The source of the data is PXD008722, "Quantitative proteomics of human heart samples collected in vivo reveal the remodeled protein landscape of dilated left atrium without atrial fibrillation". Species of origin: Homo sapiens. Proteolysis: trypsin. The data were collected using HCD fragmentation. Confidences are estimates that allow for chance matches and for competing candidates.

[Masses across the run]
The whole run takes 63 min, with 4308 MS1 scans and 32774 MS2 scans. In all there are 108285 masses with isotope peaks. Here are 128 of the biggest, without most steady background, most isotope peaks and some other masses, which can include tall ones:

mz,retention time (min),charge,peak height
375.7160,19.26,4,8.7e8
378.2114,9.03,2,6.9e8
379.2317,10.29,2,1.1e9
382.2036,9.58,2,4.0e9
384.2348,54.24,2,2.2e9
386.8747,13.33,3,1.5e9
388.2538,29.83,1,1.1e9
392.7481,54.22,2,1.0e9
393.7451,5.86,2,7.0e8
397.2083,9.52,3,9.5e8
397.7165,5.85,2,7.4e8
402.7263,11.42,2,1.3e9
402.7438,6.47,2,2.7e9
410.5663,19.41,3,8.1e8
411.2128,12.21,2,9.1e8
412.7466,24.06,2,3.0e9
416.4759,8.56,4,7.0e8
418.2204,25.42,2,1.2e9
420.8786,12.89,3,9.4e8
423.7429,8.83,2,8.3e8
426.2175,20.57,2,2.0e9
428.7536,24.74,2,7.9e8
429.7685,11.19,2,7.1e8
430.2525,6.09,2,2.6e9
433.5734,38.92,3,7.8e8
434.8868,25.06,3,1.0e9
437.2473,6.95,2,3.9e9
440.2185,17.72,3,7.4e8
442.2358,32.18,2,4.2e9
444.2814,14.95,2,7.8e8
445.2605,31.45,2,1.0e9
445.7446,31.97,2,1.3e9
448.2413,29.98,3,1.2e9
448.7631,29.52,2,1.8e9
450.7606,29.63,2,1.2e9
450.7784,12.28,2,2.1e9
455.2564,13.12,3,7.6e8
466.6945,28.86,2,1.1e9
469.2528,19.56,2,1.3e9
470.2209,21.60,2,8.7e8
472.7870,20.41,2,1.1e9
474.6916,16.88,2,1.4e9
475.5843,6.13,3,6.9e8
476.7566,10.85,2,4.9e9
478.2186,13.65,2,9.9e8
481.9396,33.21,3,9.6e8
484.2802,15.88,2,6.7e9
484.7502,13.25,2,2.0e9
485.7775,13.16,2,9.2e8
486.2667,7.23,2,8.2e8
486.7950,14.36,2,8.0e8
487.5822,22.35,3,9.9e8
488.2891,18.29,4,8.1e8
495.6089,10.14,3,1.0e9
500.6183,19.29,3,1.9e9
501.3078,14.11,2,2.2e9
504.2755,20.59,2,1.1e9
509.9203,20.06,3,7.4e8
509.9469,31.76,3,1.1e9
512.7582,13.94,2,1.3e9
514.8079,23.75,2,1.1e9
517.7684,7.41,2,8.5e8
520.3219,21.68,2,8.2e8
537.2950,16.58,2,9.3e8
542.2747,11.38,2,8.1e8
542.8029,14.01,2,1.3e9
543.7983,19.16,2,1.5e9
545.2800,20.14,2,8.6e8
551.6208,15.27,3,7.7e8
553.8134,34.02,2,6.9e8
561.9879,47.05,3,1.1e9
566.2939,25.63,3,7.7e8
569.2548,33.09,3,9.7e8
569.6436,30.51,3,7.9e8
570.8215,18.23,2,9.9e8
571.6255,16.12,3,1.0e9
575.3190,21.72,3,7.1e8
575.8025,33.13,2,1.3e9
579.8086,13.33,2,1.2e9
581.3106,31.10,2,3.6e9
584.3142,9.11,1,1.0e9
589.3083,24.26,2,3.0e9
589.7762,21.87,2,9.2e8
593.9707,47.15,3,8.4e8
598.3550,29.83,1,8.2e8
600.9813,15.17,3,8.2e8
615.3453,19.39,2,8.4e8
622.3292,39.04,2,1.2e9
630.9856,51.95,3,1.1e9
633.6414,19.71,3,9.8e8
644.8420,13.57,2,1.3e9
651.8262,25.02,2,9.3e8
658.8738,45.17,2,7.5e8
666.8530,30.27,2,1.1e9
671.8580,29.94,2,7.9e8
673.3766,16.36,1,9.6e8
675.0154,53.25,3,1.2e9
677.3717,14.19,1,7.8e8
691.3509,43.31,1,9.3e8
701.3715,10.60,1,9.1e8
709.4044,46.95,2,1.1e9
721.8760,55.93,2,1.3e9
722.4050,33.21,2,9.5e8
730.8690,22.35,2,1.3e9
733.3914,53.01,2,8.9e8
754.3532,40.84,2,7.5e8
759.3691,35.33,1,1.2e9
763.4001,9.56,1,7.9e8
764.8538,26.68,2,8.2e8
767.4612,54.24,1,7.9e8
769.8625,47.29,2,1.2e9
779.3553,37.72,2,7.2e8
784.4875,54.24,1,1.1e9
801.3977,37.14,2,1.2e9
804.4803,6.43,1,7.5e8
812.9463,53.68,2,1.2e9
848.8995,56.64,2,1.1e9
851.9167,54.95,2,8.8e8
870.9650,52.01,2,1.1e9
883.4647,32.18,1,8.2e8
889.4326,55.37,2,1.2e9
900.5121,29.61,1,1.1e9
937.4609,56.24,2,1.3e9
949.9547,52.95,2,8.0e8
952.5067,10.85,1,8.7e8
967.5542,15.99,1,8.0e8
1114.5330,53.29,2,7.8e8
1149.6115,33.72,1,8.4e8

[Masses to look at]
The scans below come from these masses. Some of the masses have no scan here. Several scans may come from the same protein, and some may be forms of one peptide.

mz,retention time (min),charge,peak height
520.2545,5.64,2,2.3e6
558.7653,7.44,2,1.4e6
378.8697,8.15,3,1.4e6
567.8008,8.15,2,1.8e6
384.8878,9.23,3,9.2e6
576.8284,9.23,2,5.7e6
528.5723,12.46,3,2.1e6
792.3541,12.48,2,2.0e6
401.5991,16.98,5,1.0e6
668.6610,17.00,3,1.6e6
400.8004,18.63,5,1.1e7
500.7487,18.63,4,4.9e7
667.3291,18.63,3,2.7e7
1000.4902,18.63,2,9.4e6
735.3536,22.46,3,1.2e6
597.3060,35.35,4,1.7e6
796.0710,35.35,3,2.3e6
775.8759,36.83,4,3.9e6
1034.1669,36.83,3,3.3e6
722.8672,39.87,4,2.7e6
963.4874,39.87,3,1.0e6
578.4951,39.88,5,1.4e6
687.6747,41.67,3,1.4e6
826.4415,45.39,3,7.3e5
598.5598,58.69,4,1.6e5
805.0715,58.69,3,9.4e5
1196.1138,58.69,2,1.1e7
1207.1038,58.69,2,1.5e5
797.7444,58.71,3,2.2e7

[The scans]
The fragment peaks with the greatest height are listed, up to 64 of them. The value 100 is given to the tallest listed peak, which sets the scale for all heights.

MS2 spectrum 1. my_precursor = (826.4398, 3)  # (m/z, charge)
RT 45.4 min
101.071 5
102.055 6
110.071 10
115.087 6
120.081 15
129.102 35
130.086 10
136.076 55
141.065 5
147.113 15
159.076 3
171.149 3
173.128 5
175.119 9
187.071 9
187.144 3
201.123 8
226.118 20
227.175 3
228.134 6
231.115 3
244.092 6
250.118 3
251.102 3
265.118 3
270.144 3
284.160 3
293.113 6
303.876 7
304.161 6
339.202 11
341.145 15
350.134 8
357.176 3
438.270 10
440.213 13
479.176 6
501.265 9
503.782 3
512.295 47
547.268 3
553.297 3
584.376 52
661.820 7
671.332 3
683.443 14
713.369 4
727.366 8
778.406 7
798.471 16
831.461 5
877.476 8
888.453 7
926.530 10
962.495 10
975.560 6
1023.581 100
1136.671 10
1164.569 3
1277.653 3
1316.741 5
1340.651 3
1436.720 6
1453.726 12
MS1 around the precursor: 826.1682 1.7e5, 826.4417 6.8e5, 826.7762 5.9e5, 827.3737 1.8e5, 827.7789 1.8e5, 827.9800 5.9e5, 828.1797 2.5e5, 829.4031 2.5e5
Fragment annotation: 1023.581 (y(9)); 136.076 (immonium Y); 584.376 (y(5)); 512.295 (y(9)(2+)); 129.102 (y(1)-H2O); 226.118 (int PQ); 798.471 (y(7)); 147.113 (y(1)); 341.145 (int PQD); 683.443 (y(6)); 440.213 (int PQDV); 1453.726 (b(12)); 339.202 (int LPQ); 438.270 (int VPQL); 1136.671 (y(10)); 926.530 (y(8)); 962.495 (b(8)); 130.086 (y(1)-NH3); 187.071 (b(2)); 727.366 (b(12)(2+)); 350.134 (b(3)); 661.820 (b(11)-H2O(2+)); 244.092 (int QD); 228.134 (int LN); 102.055 (immonium E); 293.113 (int YE); 479.176 (b(4)); 101.071 (immonium Q); 265.118 (int YT); 159.076 (a(2)); 1340.651 (b(11)); 503.782 (y(9)-NH3(2+))
Best hit: ADYEKNKLNYTLPQDVPQLVK picked at isotope +1 (confident, 99%)
Source protein: Nebulin-related-anchoring protein (NRAP, Q86VF7)

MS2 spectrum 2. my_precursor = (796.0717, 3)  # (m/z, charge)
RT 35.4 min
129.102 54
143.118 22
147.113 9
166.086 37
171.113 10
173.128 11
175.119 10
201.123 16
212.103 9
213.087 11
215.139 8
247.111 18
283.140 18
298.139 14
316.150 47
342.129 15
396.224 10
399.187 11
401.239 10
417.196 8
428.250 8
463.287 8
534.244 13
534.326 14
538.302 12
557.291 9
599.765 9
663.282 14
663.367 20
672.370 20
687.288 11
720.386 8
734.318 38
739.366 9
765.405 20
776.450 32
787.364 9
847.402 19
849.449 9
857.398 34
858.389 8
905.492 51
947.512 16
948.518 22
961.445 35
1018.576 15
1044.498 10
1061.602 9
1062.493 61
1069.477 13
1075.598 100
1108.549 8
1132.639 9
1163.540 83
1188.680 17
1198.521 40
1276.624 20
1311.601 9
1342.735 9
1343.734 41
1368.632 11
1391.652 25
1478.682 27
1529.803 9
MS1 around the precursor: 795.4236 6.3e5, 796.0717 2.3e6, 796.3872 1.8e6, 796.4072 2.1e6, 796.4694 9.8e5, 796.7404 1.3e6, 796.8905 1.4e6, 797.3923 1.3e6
Fragment annotation: 1075.598 (y(10)); 129.102 (y(1)-H2O); 905.492 (y(8)); 1198.521 (b(11)); 857.398 (b(8)); 776.450 (y(7)); 143.118 (a(2)); 663.367 (y(6)); 765.405 (y(14)(2+)); 1188.680 (y(11)); 342.129 (int PDE); 1018.576 (y(9)); 534.326 (y(5)); 1069.477 (b(10)); 538.302 (y(10)(2+)); 1368.632 (b(13)); 171.113 (b(2)); 1044.498 (y(19)(2+)); 557.291 (b(5)); 147.113 (y(1)); 1311.601 (b(12)); 599.765 (b(11)(2+)); 1529.803 (y(14)); 739.366 (y(20)(3+)); 428.250 (b(4)); 463.287 (y(4)); 1108.549 (y(20)(2+))
Best hit: AVKEEGQDPDEIGIELEATSKK (confident, 99%)
Source protein: Scaffold attachment factor B2 (SAFB2, Q14151)

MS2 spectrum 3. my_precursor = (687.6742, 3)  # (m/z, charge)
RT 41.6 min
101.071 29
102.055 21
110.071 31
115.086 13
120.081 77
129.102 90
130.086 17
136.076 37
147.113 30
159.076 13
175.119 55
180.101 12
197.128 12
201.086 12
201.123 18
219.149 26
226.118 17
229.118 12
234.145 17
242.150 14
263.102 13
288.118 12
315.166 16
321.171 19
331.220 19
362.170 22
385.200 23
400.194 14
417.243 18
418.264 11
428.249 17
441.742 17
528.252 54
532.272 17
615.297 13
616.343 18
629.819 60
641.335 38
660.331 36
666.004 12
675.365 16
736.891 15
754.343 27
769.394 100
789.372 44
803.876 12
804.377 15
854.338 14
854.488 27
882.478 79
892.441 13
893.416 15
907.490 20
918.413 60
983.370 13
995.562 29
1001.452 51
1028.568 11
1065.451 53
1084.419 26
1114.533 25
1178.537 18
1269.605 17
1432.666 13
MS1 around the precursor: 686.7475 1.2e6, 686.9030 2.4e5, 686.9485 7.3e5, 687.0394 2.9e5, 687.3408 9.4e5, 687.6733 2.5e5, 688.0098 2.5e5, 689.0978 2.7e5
Fragment annotation: 769.394 (b(6)); 882.478 (b(7)); 918.413 (y(7)); 175.119 (y(1)); 528.252 (b(4)); 1065.451 (y(8)); 1001.452 (y(8)-CH4SO); 789.372 (y(6)); 641.335 (b(5)); 660.331 (y(5)); 101.071 (immonium Q); 995.562 (b(8)); 854.488 (a(7)); 1114.533 (y(9)-CH4SO); 385.200 (b(6)(2+)); 102.055 (immonium E); 321.171 (b(5)(2+)); 1178.537 (y(9)); 417.243 (y(3)); 532.272 (y(4)); 441.742 (b(7)(2+)); 400.194 (b(3)); 666.004 (prec-CH4SO(3+))
Best hit: RQDQLQLLM[Oxidation]EEQDLER picked at isotope +1 (confident, 99%)
Source protein: EH domain-binding protein 1-like protein 1 (EHBP1L1, Q8N3D4)

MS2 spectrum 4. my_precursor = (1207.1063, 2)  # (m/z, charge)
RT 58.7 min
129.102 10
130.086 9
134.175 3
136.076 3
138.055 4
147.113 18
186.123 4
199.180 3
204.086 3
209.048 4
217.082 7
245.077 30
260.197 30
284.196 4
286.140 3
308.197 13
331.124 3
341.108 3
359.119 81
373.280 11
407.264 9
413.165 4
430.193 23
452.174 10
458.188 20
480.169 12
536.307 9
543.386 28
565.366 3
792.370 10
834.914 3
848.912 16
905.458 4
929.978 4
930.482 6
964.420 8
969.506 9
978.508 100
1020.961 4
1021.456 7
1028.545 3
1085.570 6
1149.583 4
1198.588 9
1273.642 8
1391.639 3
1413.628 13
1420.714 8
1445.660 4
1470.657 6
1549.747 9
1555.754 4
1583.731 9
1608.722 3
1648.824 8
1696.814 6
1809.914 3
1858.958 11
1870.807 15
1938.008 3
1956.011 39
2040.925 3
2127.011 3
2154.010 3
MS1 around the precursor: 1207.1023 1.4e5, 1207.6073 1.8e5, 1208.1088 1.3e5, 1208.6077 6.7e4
Fragment annotation: 978.508 (y(17)(2+)); 359.119 (b(3)); 1956.011 (y(17)); 260.197 (y(2)); 245.077 (b(2)); 543.386 (y(5)); 430.193 (a(4)); 458.188 (b(4)); 147.113 (y(1)); 1870.807 (b(16)); 308.197 (int PPI); 1858.958 (y(16)); 373.280 (y(3)); 129.102 (y(1)-H2O); 407.264 (int VPPI); 536.307 (int PPIVE); 130.086 (y(1)-NH3); 969.506 (y(17)-H2O(2+)); 1198.588 (prec-NH3(2+)); 1549.747 (y(13)); 1648.824 (y(14)); 1273.642 (y(11)); 1420.714 (y(12)); 217.082 (a(2)); 930.482 (y(16)(2+) M+1); 1149.583 (y(20)(2+)); 284.196 (int GLI); 1445.660 (b(13)); 929.978 (y(16)(2+)); 331.124 (a(3)); 341.108 (b(3)-H2O); 2154.010 (b(19)); 1938.008 (y(17)-H2O); 136.076 (immonium Y); 2040.925 (b(18)); 1608.722 (b(14)); 286.140 (int DGL)
Best hit: DENVPPIVEFGPEYFDGLIIK plus a sodium ion in place of a proton (+21.982 Da), site not determined (fairly confident, 90%)
Source protein: Titin (TTN, Q8WZ42)

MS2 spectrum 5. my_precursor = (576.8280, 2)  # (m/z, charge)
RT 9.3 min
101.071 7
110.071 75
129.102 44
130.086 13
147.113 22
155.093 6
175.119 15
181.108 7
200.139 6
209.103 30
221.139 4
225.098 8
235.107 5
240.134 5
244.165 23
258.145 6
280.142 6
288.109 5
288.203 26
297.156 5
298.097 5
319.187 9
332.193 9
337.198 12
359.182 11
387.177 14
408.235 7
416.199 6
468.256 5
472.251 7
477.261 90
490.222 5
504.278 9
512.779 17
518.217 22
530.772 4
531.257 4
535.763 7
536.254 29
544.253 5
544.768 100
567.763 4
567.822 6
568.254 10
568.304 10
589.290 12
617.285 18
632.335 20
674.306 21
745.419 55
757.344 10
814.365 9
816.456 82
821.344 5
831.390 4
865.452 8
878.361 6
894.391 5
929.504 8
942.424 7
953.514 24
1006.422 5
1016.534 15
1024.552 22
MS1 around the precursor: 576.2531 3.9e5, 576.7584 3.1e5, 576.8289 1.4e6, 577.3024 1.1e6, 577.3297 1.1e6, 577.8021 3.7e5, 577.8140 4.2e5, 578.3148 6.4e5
Fragment annotation: 477.261 (y(8)(2+)); 816.456 (y(7)); 110.071 (immonium H); 745.419 (y(6)); 209.103 (int AH); 288.203 (y(2)); 953.514 (y(8)); 1024.552 (y(9)); 632.335 (y(5)); 512.779 (y(9)(2+)); 175.119 (y(1)); 337.198 (b(3)); 504.278 (y(4)); 319.187 (b(3)-H2O); 865.452 (b(8)); 101.071 (immonium Q); 181.108 (int AH-CO); 408.235 (b(4)); 200.139 (b(2)); 280.142 (int AHA); 567.822 (prec-H2O(2+)); 468.256 (y(8)-H2O(2+))
Best hit: KAHALQSELR (confident, 99%)
Source protein: Nebulin-related-anchoring protein (NRAP, Q86VF7)

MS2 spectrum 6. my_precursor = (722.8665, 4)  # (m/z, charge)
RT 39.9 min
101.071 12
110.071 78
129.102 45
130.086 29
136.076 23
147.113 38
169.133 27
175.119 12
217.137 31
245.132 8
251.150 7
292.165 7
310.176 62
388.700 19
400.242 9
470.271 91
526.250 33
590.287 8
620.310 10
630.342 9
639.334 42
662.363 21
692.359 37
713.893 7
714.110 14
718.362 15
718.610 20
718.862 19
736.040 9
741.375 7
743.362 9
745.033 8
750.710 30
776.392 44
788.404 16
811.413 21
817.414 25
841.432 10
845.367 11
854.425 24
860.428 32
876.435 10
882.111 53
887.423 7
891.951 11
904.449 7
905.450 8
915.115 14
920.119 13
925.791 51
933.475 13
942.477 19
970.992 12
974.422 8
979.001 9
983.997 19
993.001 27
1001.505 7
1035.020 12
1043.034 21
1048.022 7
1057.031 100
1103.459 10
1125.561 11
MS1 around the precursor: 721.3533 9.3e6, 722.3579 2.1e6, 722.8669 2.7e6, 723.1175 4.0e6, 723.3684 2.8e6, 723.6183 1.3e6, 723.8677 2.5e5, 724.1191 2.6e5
Fragment annotation: 1057.031 (b(18)(2+)); 110.071 (immonium H); 310.176 (y(2)); 882.111 (y(22)(3+)); 925.791 (y(23)(3+)); 129.102 (y(1)-H2O); 776.392 (y(6)); 639.334 (y(5)); 147.113 (y(1)); 526.250 (y(4)); 860.428 (b(22)(3+)); 217.137 (a(2)); 750.710 (b(19)(3+)); 130.086 (y(1)-NH3); 993.001 (b(17)(2+)); 817.414 (b(21)(3+)); 136.076 (immonium Y); 718.610 (prec-NH3(4+)); 942.477 (b(16)(2+)); 388.700 (y(6)(2+)); 983.997 (b(17)-H2O(2+)); 718.862 (prec-NH3(4+) M+1); 788.404 (b(20)(3+)); 718.362 (prec-H2O(4+)); 933.475 (b(16)-H2O(2+)); 101.071 (immonium Q); 891.951 (b(15)(2+)); 1125.561 (b(19)(2+)); 841.432 (b(14)(2+)); 1103.459 (b(9)); 974.422 (b(8)); 245.132 (b(2)); 905.450 (y(7) M+1); 292.165 (y(2)-H2O); 904.449 (y(7)); 887.423 (y(7)-NH3); 1048.022 (b(18)-H2O(2+)); 251.150 (int HL)
Best hit: IMAEREDEELLRPVTTTQHLSEYK (confident, 99%)
Source protein: Titin (TTN, Q8WZ42)

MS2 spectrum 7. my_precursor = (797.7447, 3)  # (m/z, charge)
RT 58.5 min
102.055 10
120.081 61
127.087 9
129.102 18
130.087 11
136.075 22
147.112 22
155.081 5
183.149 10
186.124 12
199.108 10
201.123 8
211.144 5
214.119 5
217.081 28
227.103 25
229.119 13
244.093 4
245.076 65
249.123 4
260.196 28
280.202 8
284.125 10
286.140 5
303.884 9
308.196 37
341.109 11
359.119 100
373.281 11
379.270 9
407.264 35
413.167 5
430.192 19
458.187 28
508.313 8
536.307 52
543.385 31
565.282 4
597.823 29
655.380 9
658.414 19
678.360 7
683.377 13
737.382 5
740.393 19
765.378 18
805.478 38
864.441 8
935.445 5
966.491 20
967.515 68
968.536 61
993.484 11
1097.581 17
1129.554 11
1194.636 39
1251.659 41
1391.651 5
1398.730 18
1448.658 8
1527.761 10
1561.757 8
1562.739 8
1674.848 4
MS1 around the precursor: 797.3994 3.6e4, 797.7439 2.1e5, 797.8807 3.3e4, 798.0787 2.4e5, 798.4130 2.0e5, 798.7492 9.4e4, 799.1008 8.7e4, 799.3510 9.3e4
Against scan 4, this peptide measures about 21.99 Da lighter. Recurring here: scan 4's b(2), b(3), b(4), y(1), y(2), y(3) and y(5). Moved by the same mass, divided by the ion's charge: scan 4's y(11) to 1251.659, y(12) to 1398.730, y(13) to 1527.761, y(17)(2+) to 967.515.
Fragment annotation: 359.119 (b(3)); 967.515 (y(17)(2+)); 245.076 (b(2)); 120.081 (immonium F); 968.536 (y(8)); 536.307 (int PPIVE); 1251.659 (y(11)); 1194.636 (y(10)); 805.478 (y(7)); 308.196 (int PPI); 407.264 (int VPPI); 543.385 (y(5)); 597.823 (y(10)(2+)); 458.187 (b(4)); 260.196 (y(2)); 217.081 (a(2)); 227.103 (int PE); 147.112 (y(1)); 136.075 (immonium Y); 430.192 (a(4)); 658.414 (y(6)); 765.378 (b(7)); 1398.730 (y(12)); 129.102 (y(1)-H2O); 1097.581 (y(9)); 229.119 (int VE); 683.377 (int PPIVEF); 186.124 (int NV-CO); 341.109 (b(3)-H2O); 373.281 (y(3)); 993.484 (b(9)); 130.087 (y(1)-NH3); 183.149 (int PI-CO); 102.055 (immonium E); 199.108 (int PE-CO); 1527.761 (y(13)); 284.125 (int GPE); 127.087 (int GP-CO); 201.123 (int VE-CO); 864.441 (b(8)); 214.119 (int NV); 211.144 (int PI); 155.081 (int GP); 737.382 (a(7)); 286.140 (int DGL); 244.093 (int EN)
Best hit: DENVPPIVEFGPEYFDGLIIK (confident, 99%)
Source protein: Titin (TTN, Q8WZ42)

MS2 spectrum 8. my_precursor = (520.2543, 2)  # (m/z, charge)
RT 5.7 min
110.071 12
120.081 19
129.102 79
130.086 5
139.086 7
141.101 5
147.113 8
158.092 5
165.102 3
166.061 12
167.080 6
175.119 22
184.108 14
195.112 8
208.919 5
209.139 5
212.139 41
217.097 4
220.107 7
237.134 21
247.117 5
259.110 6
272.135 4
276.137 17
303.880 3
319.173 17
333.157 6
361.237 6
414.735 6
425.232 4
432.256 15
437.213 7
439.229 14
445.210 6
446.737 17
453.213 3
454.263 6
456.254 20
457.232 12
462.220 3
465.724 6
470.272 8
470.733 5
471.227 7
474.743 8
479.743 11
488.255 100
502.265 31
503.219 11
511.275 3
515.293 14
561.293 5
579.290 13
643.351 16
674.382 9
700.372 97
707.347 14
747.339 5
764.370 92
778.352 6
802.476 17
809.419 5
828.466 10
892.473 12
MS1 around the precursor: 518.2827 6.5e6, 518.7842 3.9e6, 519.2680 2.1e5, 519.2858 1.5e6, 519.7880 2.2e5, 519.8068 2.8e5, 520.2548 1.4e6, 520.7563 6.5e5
Fragment annotation: 488.255 (prec-CH4SO(2+)); 700.372 (y(7)-CH4SO); 764.370 (y(7)); 212.139 (b(2)-CH4SO); 175.119 (y(1)); 276.137 (b(2)); 446.737 (y(8)(2+)); 319.173 (y(3)); 643.351 (y(6)-CH4SO); 432.256 (y(4)); 707.347 (y(6)); 515.293 (y(5)-CH4SO); 579.290 (y(5)); 892.473 (y(8)); 828.466 (y(8)-CH4SO); 778.352 (b(7)); 414.735 (y(8)-CH4SO(2+)); 259.110 (b(2)-NH3); 333.157 (b(3)); 158.092 (y(1)-NH3); 747.339 (y(7)-NH3)
Best hit: M[Oxidation]KGQM[Oxidation]LGSR (confident, 99%)
Source protein: Nebulin-related-anchoring protein (NRAP, Q86VF7)

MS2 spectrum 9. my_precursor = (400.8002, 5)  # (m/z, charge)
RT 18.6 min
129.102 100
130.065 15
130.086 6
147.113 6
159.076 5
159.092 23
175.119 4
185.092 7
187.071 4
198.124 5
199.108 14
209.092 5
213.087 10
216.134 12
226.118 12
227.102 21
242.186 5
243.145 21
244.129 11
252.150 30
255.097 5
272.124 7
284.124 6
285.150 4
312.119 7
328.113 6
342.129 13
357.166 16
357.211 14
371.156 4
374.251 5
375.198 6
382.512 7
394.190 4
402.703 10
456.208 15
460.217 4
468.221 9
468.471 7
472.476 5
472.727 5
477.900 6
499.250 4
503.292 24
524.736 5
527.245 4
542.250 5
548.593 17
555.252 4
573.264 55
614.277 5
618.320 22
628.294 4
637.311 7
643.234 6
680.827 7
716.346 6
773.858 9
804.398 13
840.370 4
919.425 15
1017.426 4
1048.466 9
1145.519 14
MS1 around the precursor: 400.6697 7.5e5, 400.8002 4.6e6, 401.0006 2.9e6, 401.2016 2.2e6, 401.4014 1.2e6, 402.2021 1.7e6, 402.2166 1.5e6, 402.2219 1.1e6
Fragment annotation: 129.102 (y(1)-H2O); 573.264 (y(9)(2+)); 252.150 (y(4)(2+)); 503.292 (y(4)); 159.092 (immonium W); 618.320 (y(5)); 243.145 (y(4)-H2O(2+)); 227.102 (int PE); 548.593 (y(14)(3+)); 456.208 (int KDPD); 919.425 (y(7)); 357.211 (b(3)); 1145.519 (y(9)); 199.108 (int PE-CO); 342.129 (int PED); 804.398 (y(6)); 216.134 (int SK); 244.129 (int KD); 213.087 (int DP); 402.703 (y(6)(2+)); 1048.466 (y(8)); 773.858 (y(13)(2+)); 185.092 (int DP-CO); 382.512 (y(9)(3+)); 680.827 (y(11)(2+)); 637.311 (y(10)(2+)); 643.234 (int PEDWD); 147.113 (y(1)); 477.900 (y(12)(3+)); 328.113 (int DPD); 716.346 (y(12)(2+)); 130.086 (y(1)-NH3); 284.124 (int PDA); 242.186 (b(2)); 159.076 (int AS); 209.092 (int PE-H2O); 198.124 (int SK-H2O); 374.251 (y(3)); 524.736 (y(8)(2+)); 285.150 (b(5)(2+)); 394.190 (y(6)-NH3(2+)); 499.250 (int PDASK); 187.071 (int DA); 460.217 (y(7)(2+)); 371.156 (int PDAS)
Best hit: IKDPDASKPEDWDERAK (confident, 99%)
Source protein: Calreticulin (CALR, P27797)

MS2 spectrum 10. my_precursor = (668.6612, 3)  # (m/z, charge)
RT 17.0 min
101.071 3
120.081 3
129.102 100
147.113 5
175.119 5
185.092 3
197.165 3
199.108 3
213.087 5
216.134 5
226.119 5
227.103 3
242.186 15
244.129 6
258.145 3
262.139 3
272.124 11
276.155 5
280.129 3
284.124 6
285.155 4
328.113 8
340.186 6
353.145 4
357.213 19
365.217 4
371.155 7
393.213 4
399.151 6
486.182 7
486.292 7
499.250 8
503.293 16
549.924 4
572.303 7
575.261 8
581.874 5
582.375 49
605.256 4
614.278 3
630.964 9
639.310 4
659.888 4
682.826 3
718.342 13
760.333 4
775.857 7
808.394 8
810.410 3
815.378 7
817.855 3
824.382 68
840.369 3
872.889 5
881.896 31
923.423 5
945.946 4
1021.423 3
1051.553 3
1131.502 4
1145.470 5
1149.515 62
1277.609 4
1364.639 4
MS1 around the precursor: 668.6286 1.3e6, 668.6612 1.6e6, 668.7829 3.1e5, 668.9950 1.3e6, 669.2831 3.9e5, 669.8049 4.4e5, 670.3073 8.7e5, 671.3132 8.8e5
Against scan 9, the neutral mass is about 4.00 Da heavier. Recurring here: scan 9's b(2), b(3), y(1) and y(4). Shifted by that mass, divided by the ion's charge: scan 9's y(6) to 808.394, y(7) to 923.423, y(9) to 1149.515, y(9)(2+) to 575.261, y(10)(2+) to 639.310.
Fragment annotation: 129.102 (y(1)-H2O); 824.382 (y(14)(2+)); 1149.515 (y(9)); 881.896 (y(15)(2+)); 357.213 (b(3)); 503.293 (y(4)); 242.186 (b(2)); 718.342 (y(12)(2+)); 630.964 (y(16)(3+)); 575.261 (y(9)(2+)); 808.394 (y(6)); 499.250 (int PDASK); 328.113 (int DPD); 371.155 (int PDAS); 775.857 (y(13)(2+)); 815.378 (y(14)-H2O(2+)); 284.124 (int PDA); 399.151 (int DPDA); 340.186 (b(3)-NH3); 244.129 (int KD); 213.087 (int DP); 923.423 (y(7)); 216.134 (int SK); 872.889 (y(15)-H2O(2+)); 147.113 (y(1)); 945.946 (y(16)(2+)); 1277.609 (y(10)); 639.310 (y(10)(2+)); 1364.639 (y(11)); 1131.502 (y(9)-H2O); 549.924 (y(14)(3+)); 682.826 (y(11)(2+)); 185.092 (int DP-CO); 199.108 (int PE-CO); 227.103 (int PE)
Best hit: IKDPDASKPEDW[Trp->Kynurenin]DERAK (fairly confident, 90%)
Source protein: Calreticulin (CALR, P27797)

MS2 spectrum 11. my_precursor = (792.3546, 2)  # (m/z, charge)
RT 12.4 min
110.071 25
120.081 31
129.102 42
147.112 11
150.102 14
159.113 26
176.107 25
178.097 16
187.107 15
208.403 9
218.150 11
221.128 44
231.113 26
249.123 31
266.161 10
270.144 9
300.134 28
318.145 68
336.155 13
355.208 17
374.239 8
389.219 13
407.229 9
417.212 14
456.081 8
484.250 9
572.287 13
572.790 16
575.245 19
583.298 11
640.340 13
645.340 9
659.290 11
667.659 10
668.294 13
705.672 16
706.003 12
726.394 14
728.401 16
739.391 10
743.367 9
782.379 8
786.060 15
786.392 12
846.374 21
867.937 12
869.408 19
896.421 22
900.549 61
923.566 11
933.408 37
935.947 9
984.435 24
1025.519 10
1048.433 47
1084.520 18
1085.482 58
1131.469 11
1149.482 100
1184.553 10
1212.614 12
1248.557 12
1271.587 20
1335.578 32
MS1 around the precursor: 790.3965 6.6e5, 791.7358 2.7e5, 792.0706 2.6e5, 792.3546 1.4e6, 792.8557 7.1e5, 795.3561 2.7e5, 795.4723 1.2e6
Fragment annotation: 1149.482 (y(10)); 318.145 (b(3)-H2O); 1085.482 (y(10)-CH4SO); 1048.433 (y(9)); 221.128 (a(2)); 129.102 (y(1)-H2O); 933.408 (y(8)); 1335.578 (y(12)); 249.123 (b(2)); 120.081 (immonium F); 159.113 (int SV-CO); 231.113 (b(2)-H2O); 110.071 (immonium H); 984.435 (y(9)-CH4SO); 846.374 (y(7)); 1271.587 (y(12)-CH4SO); 575.245 (y(10)(2+)); 869.408 (y(8)-CH4SO); 355.208 (y(3)); 187.107 (int SV); 417.212 (b(4)-H2O); 336.155 (b(3)); 668.294 (y(12)(2+)); 1248.557 (y(11)); 218.150 (y(2)); 659.290 (y(12)-H2O(2+)); 147.112 (y(1)); 1131.469 (y(10)-H2O); 1184.553 (y(11)-CH4SO); 484.250 (y(4)); 782.379 (y(7)-CH4SO)
Best hit: FTSVTDSSQM[Oxidation]EHAK (confident, 99%)
Source protein: Nebulin-related-anchoring protein (NRAP, Q86VF7)

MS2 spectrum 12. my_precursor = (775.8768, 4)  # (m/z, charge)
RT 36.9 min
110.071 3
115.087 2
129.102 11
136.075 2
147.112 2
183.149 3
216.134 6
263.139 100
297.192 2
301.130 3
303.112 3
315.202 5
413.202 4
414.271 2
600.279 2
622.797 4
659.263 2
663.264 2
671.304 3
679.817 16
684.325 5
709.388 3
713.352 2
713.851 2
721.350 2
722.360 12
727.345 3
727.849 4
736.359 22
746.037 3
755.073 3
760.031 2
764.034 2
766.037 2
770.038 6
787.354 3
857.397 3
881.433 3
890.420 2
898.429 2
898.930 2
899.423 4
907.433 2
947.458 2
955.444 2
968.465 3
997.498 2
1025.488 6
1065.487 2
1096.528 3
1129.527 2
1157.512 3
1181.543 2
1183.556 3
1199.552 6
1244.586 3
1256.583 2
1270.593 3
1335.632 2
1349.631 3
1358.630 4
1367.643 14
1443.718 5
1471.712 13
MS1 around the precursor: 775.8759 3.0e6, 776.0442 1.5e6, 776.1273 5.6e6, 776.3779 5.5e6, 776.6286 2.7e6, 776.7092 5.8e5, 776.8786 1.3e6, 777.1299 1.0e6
Fragment annotation: 263.139 (y(2)); 736.359 (b(14)(2+)); 679.817 (b(13)(2+)); 1471.712 (b(14)); 216.134 (b(2)); 1443.718 (a(14)); 315.202 (b(3)); 1358.630 (b(13)); 727.849 (b(14)-NH3(2+)); 899.423 (b(18)-NH3(2+) M+1); 622.797 (b(12)(2+)); 413.202 (int PLSD); 1270.593 (y(13)-NH3); 1244.586 (b(12)); 671.304 (b(13)-NH3(2+)); 1335.632 (b(27)(2+)); 898.930 (b(18)-NH3(2+)); 1065.487 (b(22)(2+)); 297.192 (b(3)-H2O); 414.271 (b(4)); 1129.527 (b(23)(2+)); 907.433 (b(18)(2+)); 898.429 (b(18)-H2O(2+))
Best hit: SKVVGDRENGSDNLPSSAGSGDKPLSDPAPF (fairly confident, 90%)
Source protein: Tumor protein D54 (TPD52L2, O43399)

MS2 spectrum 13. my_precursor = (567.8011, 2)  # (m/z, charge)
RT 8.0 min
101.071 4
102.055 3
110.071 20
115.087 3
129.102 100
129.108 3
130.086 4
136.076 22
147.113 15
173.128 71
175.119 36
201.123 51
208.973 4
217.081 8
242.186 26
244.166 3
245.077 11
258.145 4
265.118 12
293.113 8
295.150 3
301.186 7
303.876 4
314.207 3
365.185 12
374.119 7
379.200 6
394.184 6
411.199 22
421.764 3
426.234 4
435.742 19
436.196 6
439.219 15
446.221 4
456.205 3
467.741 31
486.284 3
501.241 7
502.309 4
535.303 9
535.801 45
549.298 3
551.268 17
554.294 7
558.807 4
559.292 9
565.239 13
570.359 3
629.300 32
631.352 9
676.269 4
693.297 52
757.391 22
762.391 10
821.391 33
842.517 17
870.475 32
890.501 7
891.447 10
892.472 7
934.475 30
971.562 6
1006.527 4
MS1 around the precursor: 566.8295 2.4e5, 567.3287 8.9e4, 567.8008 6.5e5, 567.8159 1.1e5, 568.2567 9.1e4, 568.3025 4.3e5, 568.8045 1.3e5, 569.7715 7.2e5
Fragment annotation: 173.128 (a(2)); 693.297 (y(5)); 201.123 (b(2)); 535.801 (prec-CH4SO(2+)); 175.119 (y(1)); 821.391 (y(6)); 870.475 (y(7)-CH4SO); 629.300 (y(5)-CH4SO); 467.741 (y(7)(2+)); 934.475 (y(7)); 411.199 (y(6)(2+)); 757.391 (y(6)-CH4SO); 435.742 (y(7)-CH4SO(2+)); 565.239 (y(4)); 501.241 (y(4)-CH4SO); 436.196 (y(3)); 379.200 (y(6)-CH4SO(2+)); 101.071 (immonium Q); 676.269 (y(5)-NH3); 102.055 (immonium E); 314.207 (b(3)); 570.359 (b(5))
Best hit: TVLKQEM[Oxidation]NR (confident, 99%)
Source protein: N-alpha-acetyltransferase 15, NatA auxiliary subunit (NAA15, Q9BXJ9)

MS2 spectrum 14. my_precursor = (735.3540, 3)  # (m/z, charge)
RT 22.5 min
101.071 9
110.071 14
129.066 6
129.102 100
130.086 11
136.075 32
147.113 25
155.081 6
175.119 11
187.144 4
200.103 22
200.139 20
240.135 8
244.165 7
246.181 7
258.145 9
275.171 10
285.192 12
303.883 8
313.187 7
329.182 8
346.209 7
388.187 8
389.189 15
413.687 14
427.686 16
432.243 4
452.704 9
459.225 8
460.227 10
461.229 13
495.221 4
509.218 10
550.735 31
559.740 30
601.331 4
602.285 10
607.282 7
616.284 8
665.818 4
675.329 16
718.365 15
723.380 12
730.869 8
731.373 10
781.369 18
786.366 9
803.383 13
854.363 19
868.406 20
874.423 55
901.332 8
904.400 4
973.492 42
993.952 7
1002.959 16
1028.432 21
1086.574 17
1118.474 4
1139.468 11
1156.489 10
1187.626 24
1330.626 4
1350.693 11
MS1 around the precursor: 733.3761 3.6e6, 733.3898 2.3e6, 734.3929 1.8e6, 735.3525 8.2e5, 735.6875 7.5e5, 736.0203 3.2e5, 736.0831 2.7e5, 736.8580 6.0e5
Fragment annotation: 129.102 (y(1)-H2O); 874.423 (y(8)); 973.492 (y(9)); 136.075 (immonium Y); 550.735 (b(10)-H2O(2+)); 559.740 (b(10)(2+)); 147.113 (y(1)); 1187.626 (y(11)); 200.103 (int AQ); 200.139 (b(2)); 854.363 (b(8)); 1086.574 (y(10)); 427.686 (b(8)(2+)); 1002.959 (y(18)(2+)); 675.329 (y(6)); 110.071 (immonium H); 803.383 (y(7)); 1350.693 (y(12)); 130.086 (y(1)-NH3); 509.218 (b(9)(2+)); 258.145 (int KE); 101.071 (immonium Q); 786.366 (y(7)-NH3); 616.284 (b(11)(2+)); 329.182 (b(3)); 240.135 (int KE-H2O); 607.282 (b(11)-H2O(2+)); 246.181 (y(2)); 993.952 (y(18)-H2O(2+)); 1330.626 (b(12)); 1118.474 (b(10)); 665.818 (b(12)(2+)); 432.243 (y(4))
Best hit: AKEEDSGHYTIVAQNEDAVK (confident, 99%)
Source protein: Platelet-derived growth factor receptor alpha (PDGFRA, P16234)

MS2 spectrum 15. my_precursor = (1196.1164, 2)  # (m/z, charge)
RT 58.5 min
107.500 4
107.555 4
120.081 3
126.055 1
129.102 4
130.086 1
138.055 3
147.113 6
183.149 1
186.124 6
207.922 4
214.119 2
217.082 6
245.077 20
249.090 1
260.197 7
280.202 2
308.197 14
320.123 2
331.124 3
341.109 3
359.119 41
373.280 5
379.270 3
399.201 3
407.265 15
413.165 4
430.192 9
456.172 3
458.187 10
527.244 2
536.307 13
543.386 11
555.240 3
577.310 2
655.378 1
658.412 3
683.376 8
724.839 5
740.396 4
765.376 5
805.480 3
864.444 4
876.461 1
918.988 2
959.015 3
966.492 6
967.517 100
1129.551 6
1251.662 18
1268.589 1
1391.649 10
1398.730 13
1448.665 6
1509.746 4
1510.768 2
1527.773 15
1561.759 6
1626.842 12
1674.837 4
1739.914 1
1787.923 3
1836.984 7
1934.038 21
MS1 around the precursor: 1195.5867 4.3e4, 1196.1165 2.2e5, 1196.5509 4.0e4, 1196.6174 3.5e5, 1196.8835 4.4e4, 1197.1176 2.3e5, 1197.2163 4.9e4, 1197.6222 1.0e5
Same neutral mass as scan 7, in a different charge state and at about the same time. Recurring here: that scan's y(3), y(5), y(6), y(7), y(11), y(12), y(13) and y(17)(2+).
Fragment annotation: 967.517 (y(17)(2+)); 359.119 (b(3)); 1934.038 (y(17)); 245.077 (b(2)); 1251.662 (y(11)); 1527.773 (y(13)); 407.265 (int VPPI); 308.197 (int PPI); 536.307 (int PPIVE); 1398.730 (y(12)); 1626.842 (y(14)); 543.386 (y(5)); 458.187 (b(4)); 430.192 (a(4)); 683.376 (int PPIVEF); 260.197 (y(2)); 1836.984 (y(16)); 186.124 (int NV-CO); 217.082 (a(2)); 147.113 (y(1)); 373.280 (y(3)); 765.376 (b(7)); 129.102 (y(1)-H2O); 864.444 (b(8)); 341.109 (b(3)-H2O); 805.480 (y(7)); 555.240 (b(5)); 331.124 (a(3)); 658.412 (y(6)); 120.081 (immonium F); 214.119 (int NV); 527.244 (a(5)); 320.123 (int FDG); 918.988 (y(16)(2+)); 130.086 (y(1)-NH3); 1739.914 (y(15))
Best hit: DENVPPIVEFGPEYFDGLIIK (fairly confident, 90%)
Source protein: Titin (TTN, Q8WZ42)

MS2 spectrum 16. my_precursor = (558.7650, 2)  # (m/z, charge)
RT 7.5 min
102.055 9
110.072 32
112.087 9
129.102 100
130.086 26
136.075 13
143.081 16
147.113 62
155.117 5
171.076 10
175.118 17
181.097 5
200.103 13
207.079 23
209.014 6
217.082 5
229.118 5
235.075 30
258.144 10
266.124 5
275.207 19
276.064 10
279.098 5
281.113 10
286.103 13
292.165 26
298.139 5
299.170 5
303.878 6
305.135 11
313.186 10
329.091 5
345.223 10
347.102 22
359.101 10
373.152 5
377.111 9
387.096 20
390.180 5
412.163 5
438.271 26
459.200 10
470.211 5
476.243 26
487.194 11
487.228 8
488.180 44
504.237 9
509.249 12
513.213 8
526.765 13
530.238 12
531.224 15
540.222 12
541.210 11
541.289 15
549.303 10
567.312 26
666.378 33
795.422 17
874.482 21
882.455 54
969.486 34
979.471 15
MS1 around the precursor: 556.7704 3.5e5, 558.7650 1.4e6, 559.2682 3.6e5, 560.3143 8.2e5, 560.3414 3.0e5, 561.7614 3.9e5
Fragment annotation: 129.102 (y(1)-H2O); 147.113 (y(1)); 882.455 (y(7)); 969.486 (y(8)); 666.378 (y(5)); 235.075 (b(2)); 438.271 (y(3)); 567.312 (y(4)); 476.243 (y(8)-H2O(2+)); 130.086 (y(1)-NH3); 207.079 (a(2)); 275.207 (y(2)); 795.422 (y(6)); 136.075 (immonium Y); 526.765 (prec-CH4SO(2+)); 171.076 (b(2)-CH4SO); 549.303 (y(4)-H2O); 102.055 (immonium E)
Best hit: M[Oxidation]SSEVEYKK (confident, 99%)
Source protein: Nebulin-related-anchoring protein (NRAP, Q86VF7)

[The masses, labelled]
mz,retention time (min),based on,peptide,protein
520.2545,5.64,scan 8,M[Oxidation]KGQM[Oxidation]LGSR,NRAP
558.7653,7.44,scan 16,M[Oxidation]SSEVEYKK,NRAP
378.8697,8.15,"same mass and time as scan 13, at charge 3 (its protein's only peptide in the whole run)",TVLKQEM[Oxidation]NR,NAA15 (rests on one peptide)
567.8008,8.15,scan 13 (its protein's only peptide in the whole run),TVLKQEM[Oxidation]NR,NAA15 (rests on one peptide)
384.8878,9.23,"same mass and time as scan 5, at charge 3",KAHALQSELR,NRAP
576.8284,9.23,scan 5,KAHALQSELR,NRAP
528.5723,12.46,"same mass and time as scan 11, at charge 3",FTSVTDSSQM[Oxidation]EHAK,NRAP
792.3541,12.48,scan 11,FTSVTDSSQM[Oxidation]EHAK,NRAP
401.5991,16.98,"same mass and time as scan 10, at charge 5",IKDPDASKPEDW[Trp->Kynurenin]DERAK,CALR
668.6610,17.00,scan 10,IKDPDASKPEDW[Trp->Kynurenin]DERAK,CALR
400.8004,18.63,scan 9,IKDPDASKPEDWDERAK,CALR
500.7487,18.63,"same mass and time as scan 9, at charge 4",IKDPDASKPEDWDERAK,CALR
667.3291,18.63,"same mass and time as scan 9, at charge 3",IKDPDASKPEDWDERAK,CALR
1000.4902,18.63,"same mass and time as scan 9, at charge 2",IKDPDASKPEDWDERAK,CALR
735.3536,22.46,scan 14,AKEEDSGHYTIVAQNEDAVK,PDGFRA
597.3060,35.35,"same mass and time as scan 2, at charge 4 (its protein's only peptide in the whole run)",AVKEEGQDPDEIGIELEATSKK,SAFB2 (rests on one peptide)
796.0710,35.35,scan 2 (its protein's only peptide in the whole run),AVKEEGQDPDEIGIELEATSKK,SAFB2 (rests on one peptide)
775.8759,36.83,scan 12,SKVVGDRENGSDNLPSSAGSGDKPLSDPAPF,TPD52L2
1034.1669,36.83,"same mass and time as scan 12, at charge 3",SKVVGDRENGSDNLPSSAGSGDKPLSDPAPF,TPD52L2
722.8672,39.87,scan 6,IMAEREDEELLRPVTTTQHLSEYK,TTN
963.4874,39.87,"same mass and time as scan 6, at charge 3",IMAEREDEELLRPVTTTQHLSEYK,TTN
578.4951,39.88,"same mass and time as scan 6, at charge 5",IMAEREDEELLRPVTTTQHLSEYK,TTN
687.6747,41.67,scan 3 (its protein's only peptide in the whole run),RQDQLQLLM[Oxidation]EEQDLER picked at isotope +1,EHBP1L1 (rests on one peptide)
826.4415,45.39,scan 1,ADYEKNKLNYTLPQDVPQLVK picked at isotope +1,NRAP
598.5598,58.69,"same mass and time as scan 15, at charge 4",DENVPPIVEFGPEYFDGLIIK,TTN
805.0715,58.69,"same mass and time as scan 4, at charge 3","DENVPPIVEFGPEYFDGLIIK, carrying a sodium ion in place of a proton (+21.982 Da) at an undetermined site",TTN
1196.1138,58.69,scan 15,DENVPPIVEFGPEYFDGLIIK,TTN
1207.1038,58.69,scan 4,DENVPPIVEFGPEYFDGLIIK with a sodium ion in place of a proton (+21.982 Da); the site is not settled,TTN
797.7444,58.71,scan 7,DENVPPIVEFGPEYFDGLIIK,TTN

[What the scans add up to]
- Scans 1, 5, 8, 11 and 16: 5 peptides of Nebulin-related-anchoring protein (NRAP, Q86VF7). These scans cover residues 514-534, 611-619, 727-740, 1072-1080 and 1402-1411 of its 1730 residues.
- Scans 4, 6, 7 and 15: 2 peptides of Titin (TTN, Q8WZ42). These scans cover residues 28878-28898 and 33123-33146 of its 34350 residues.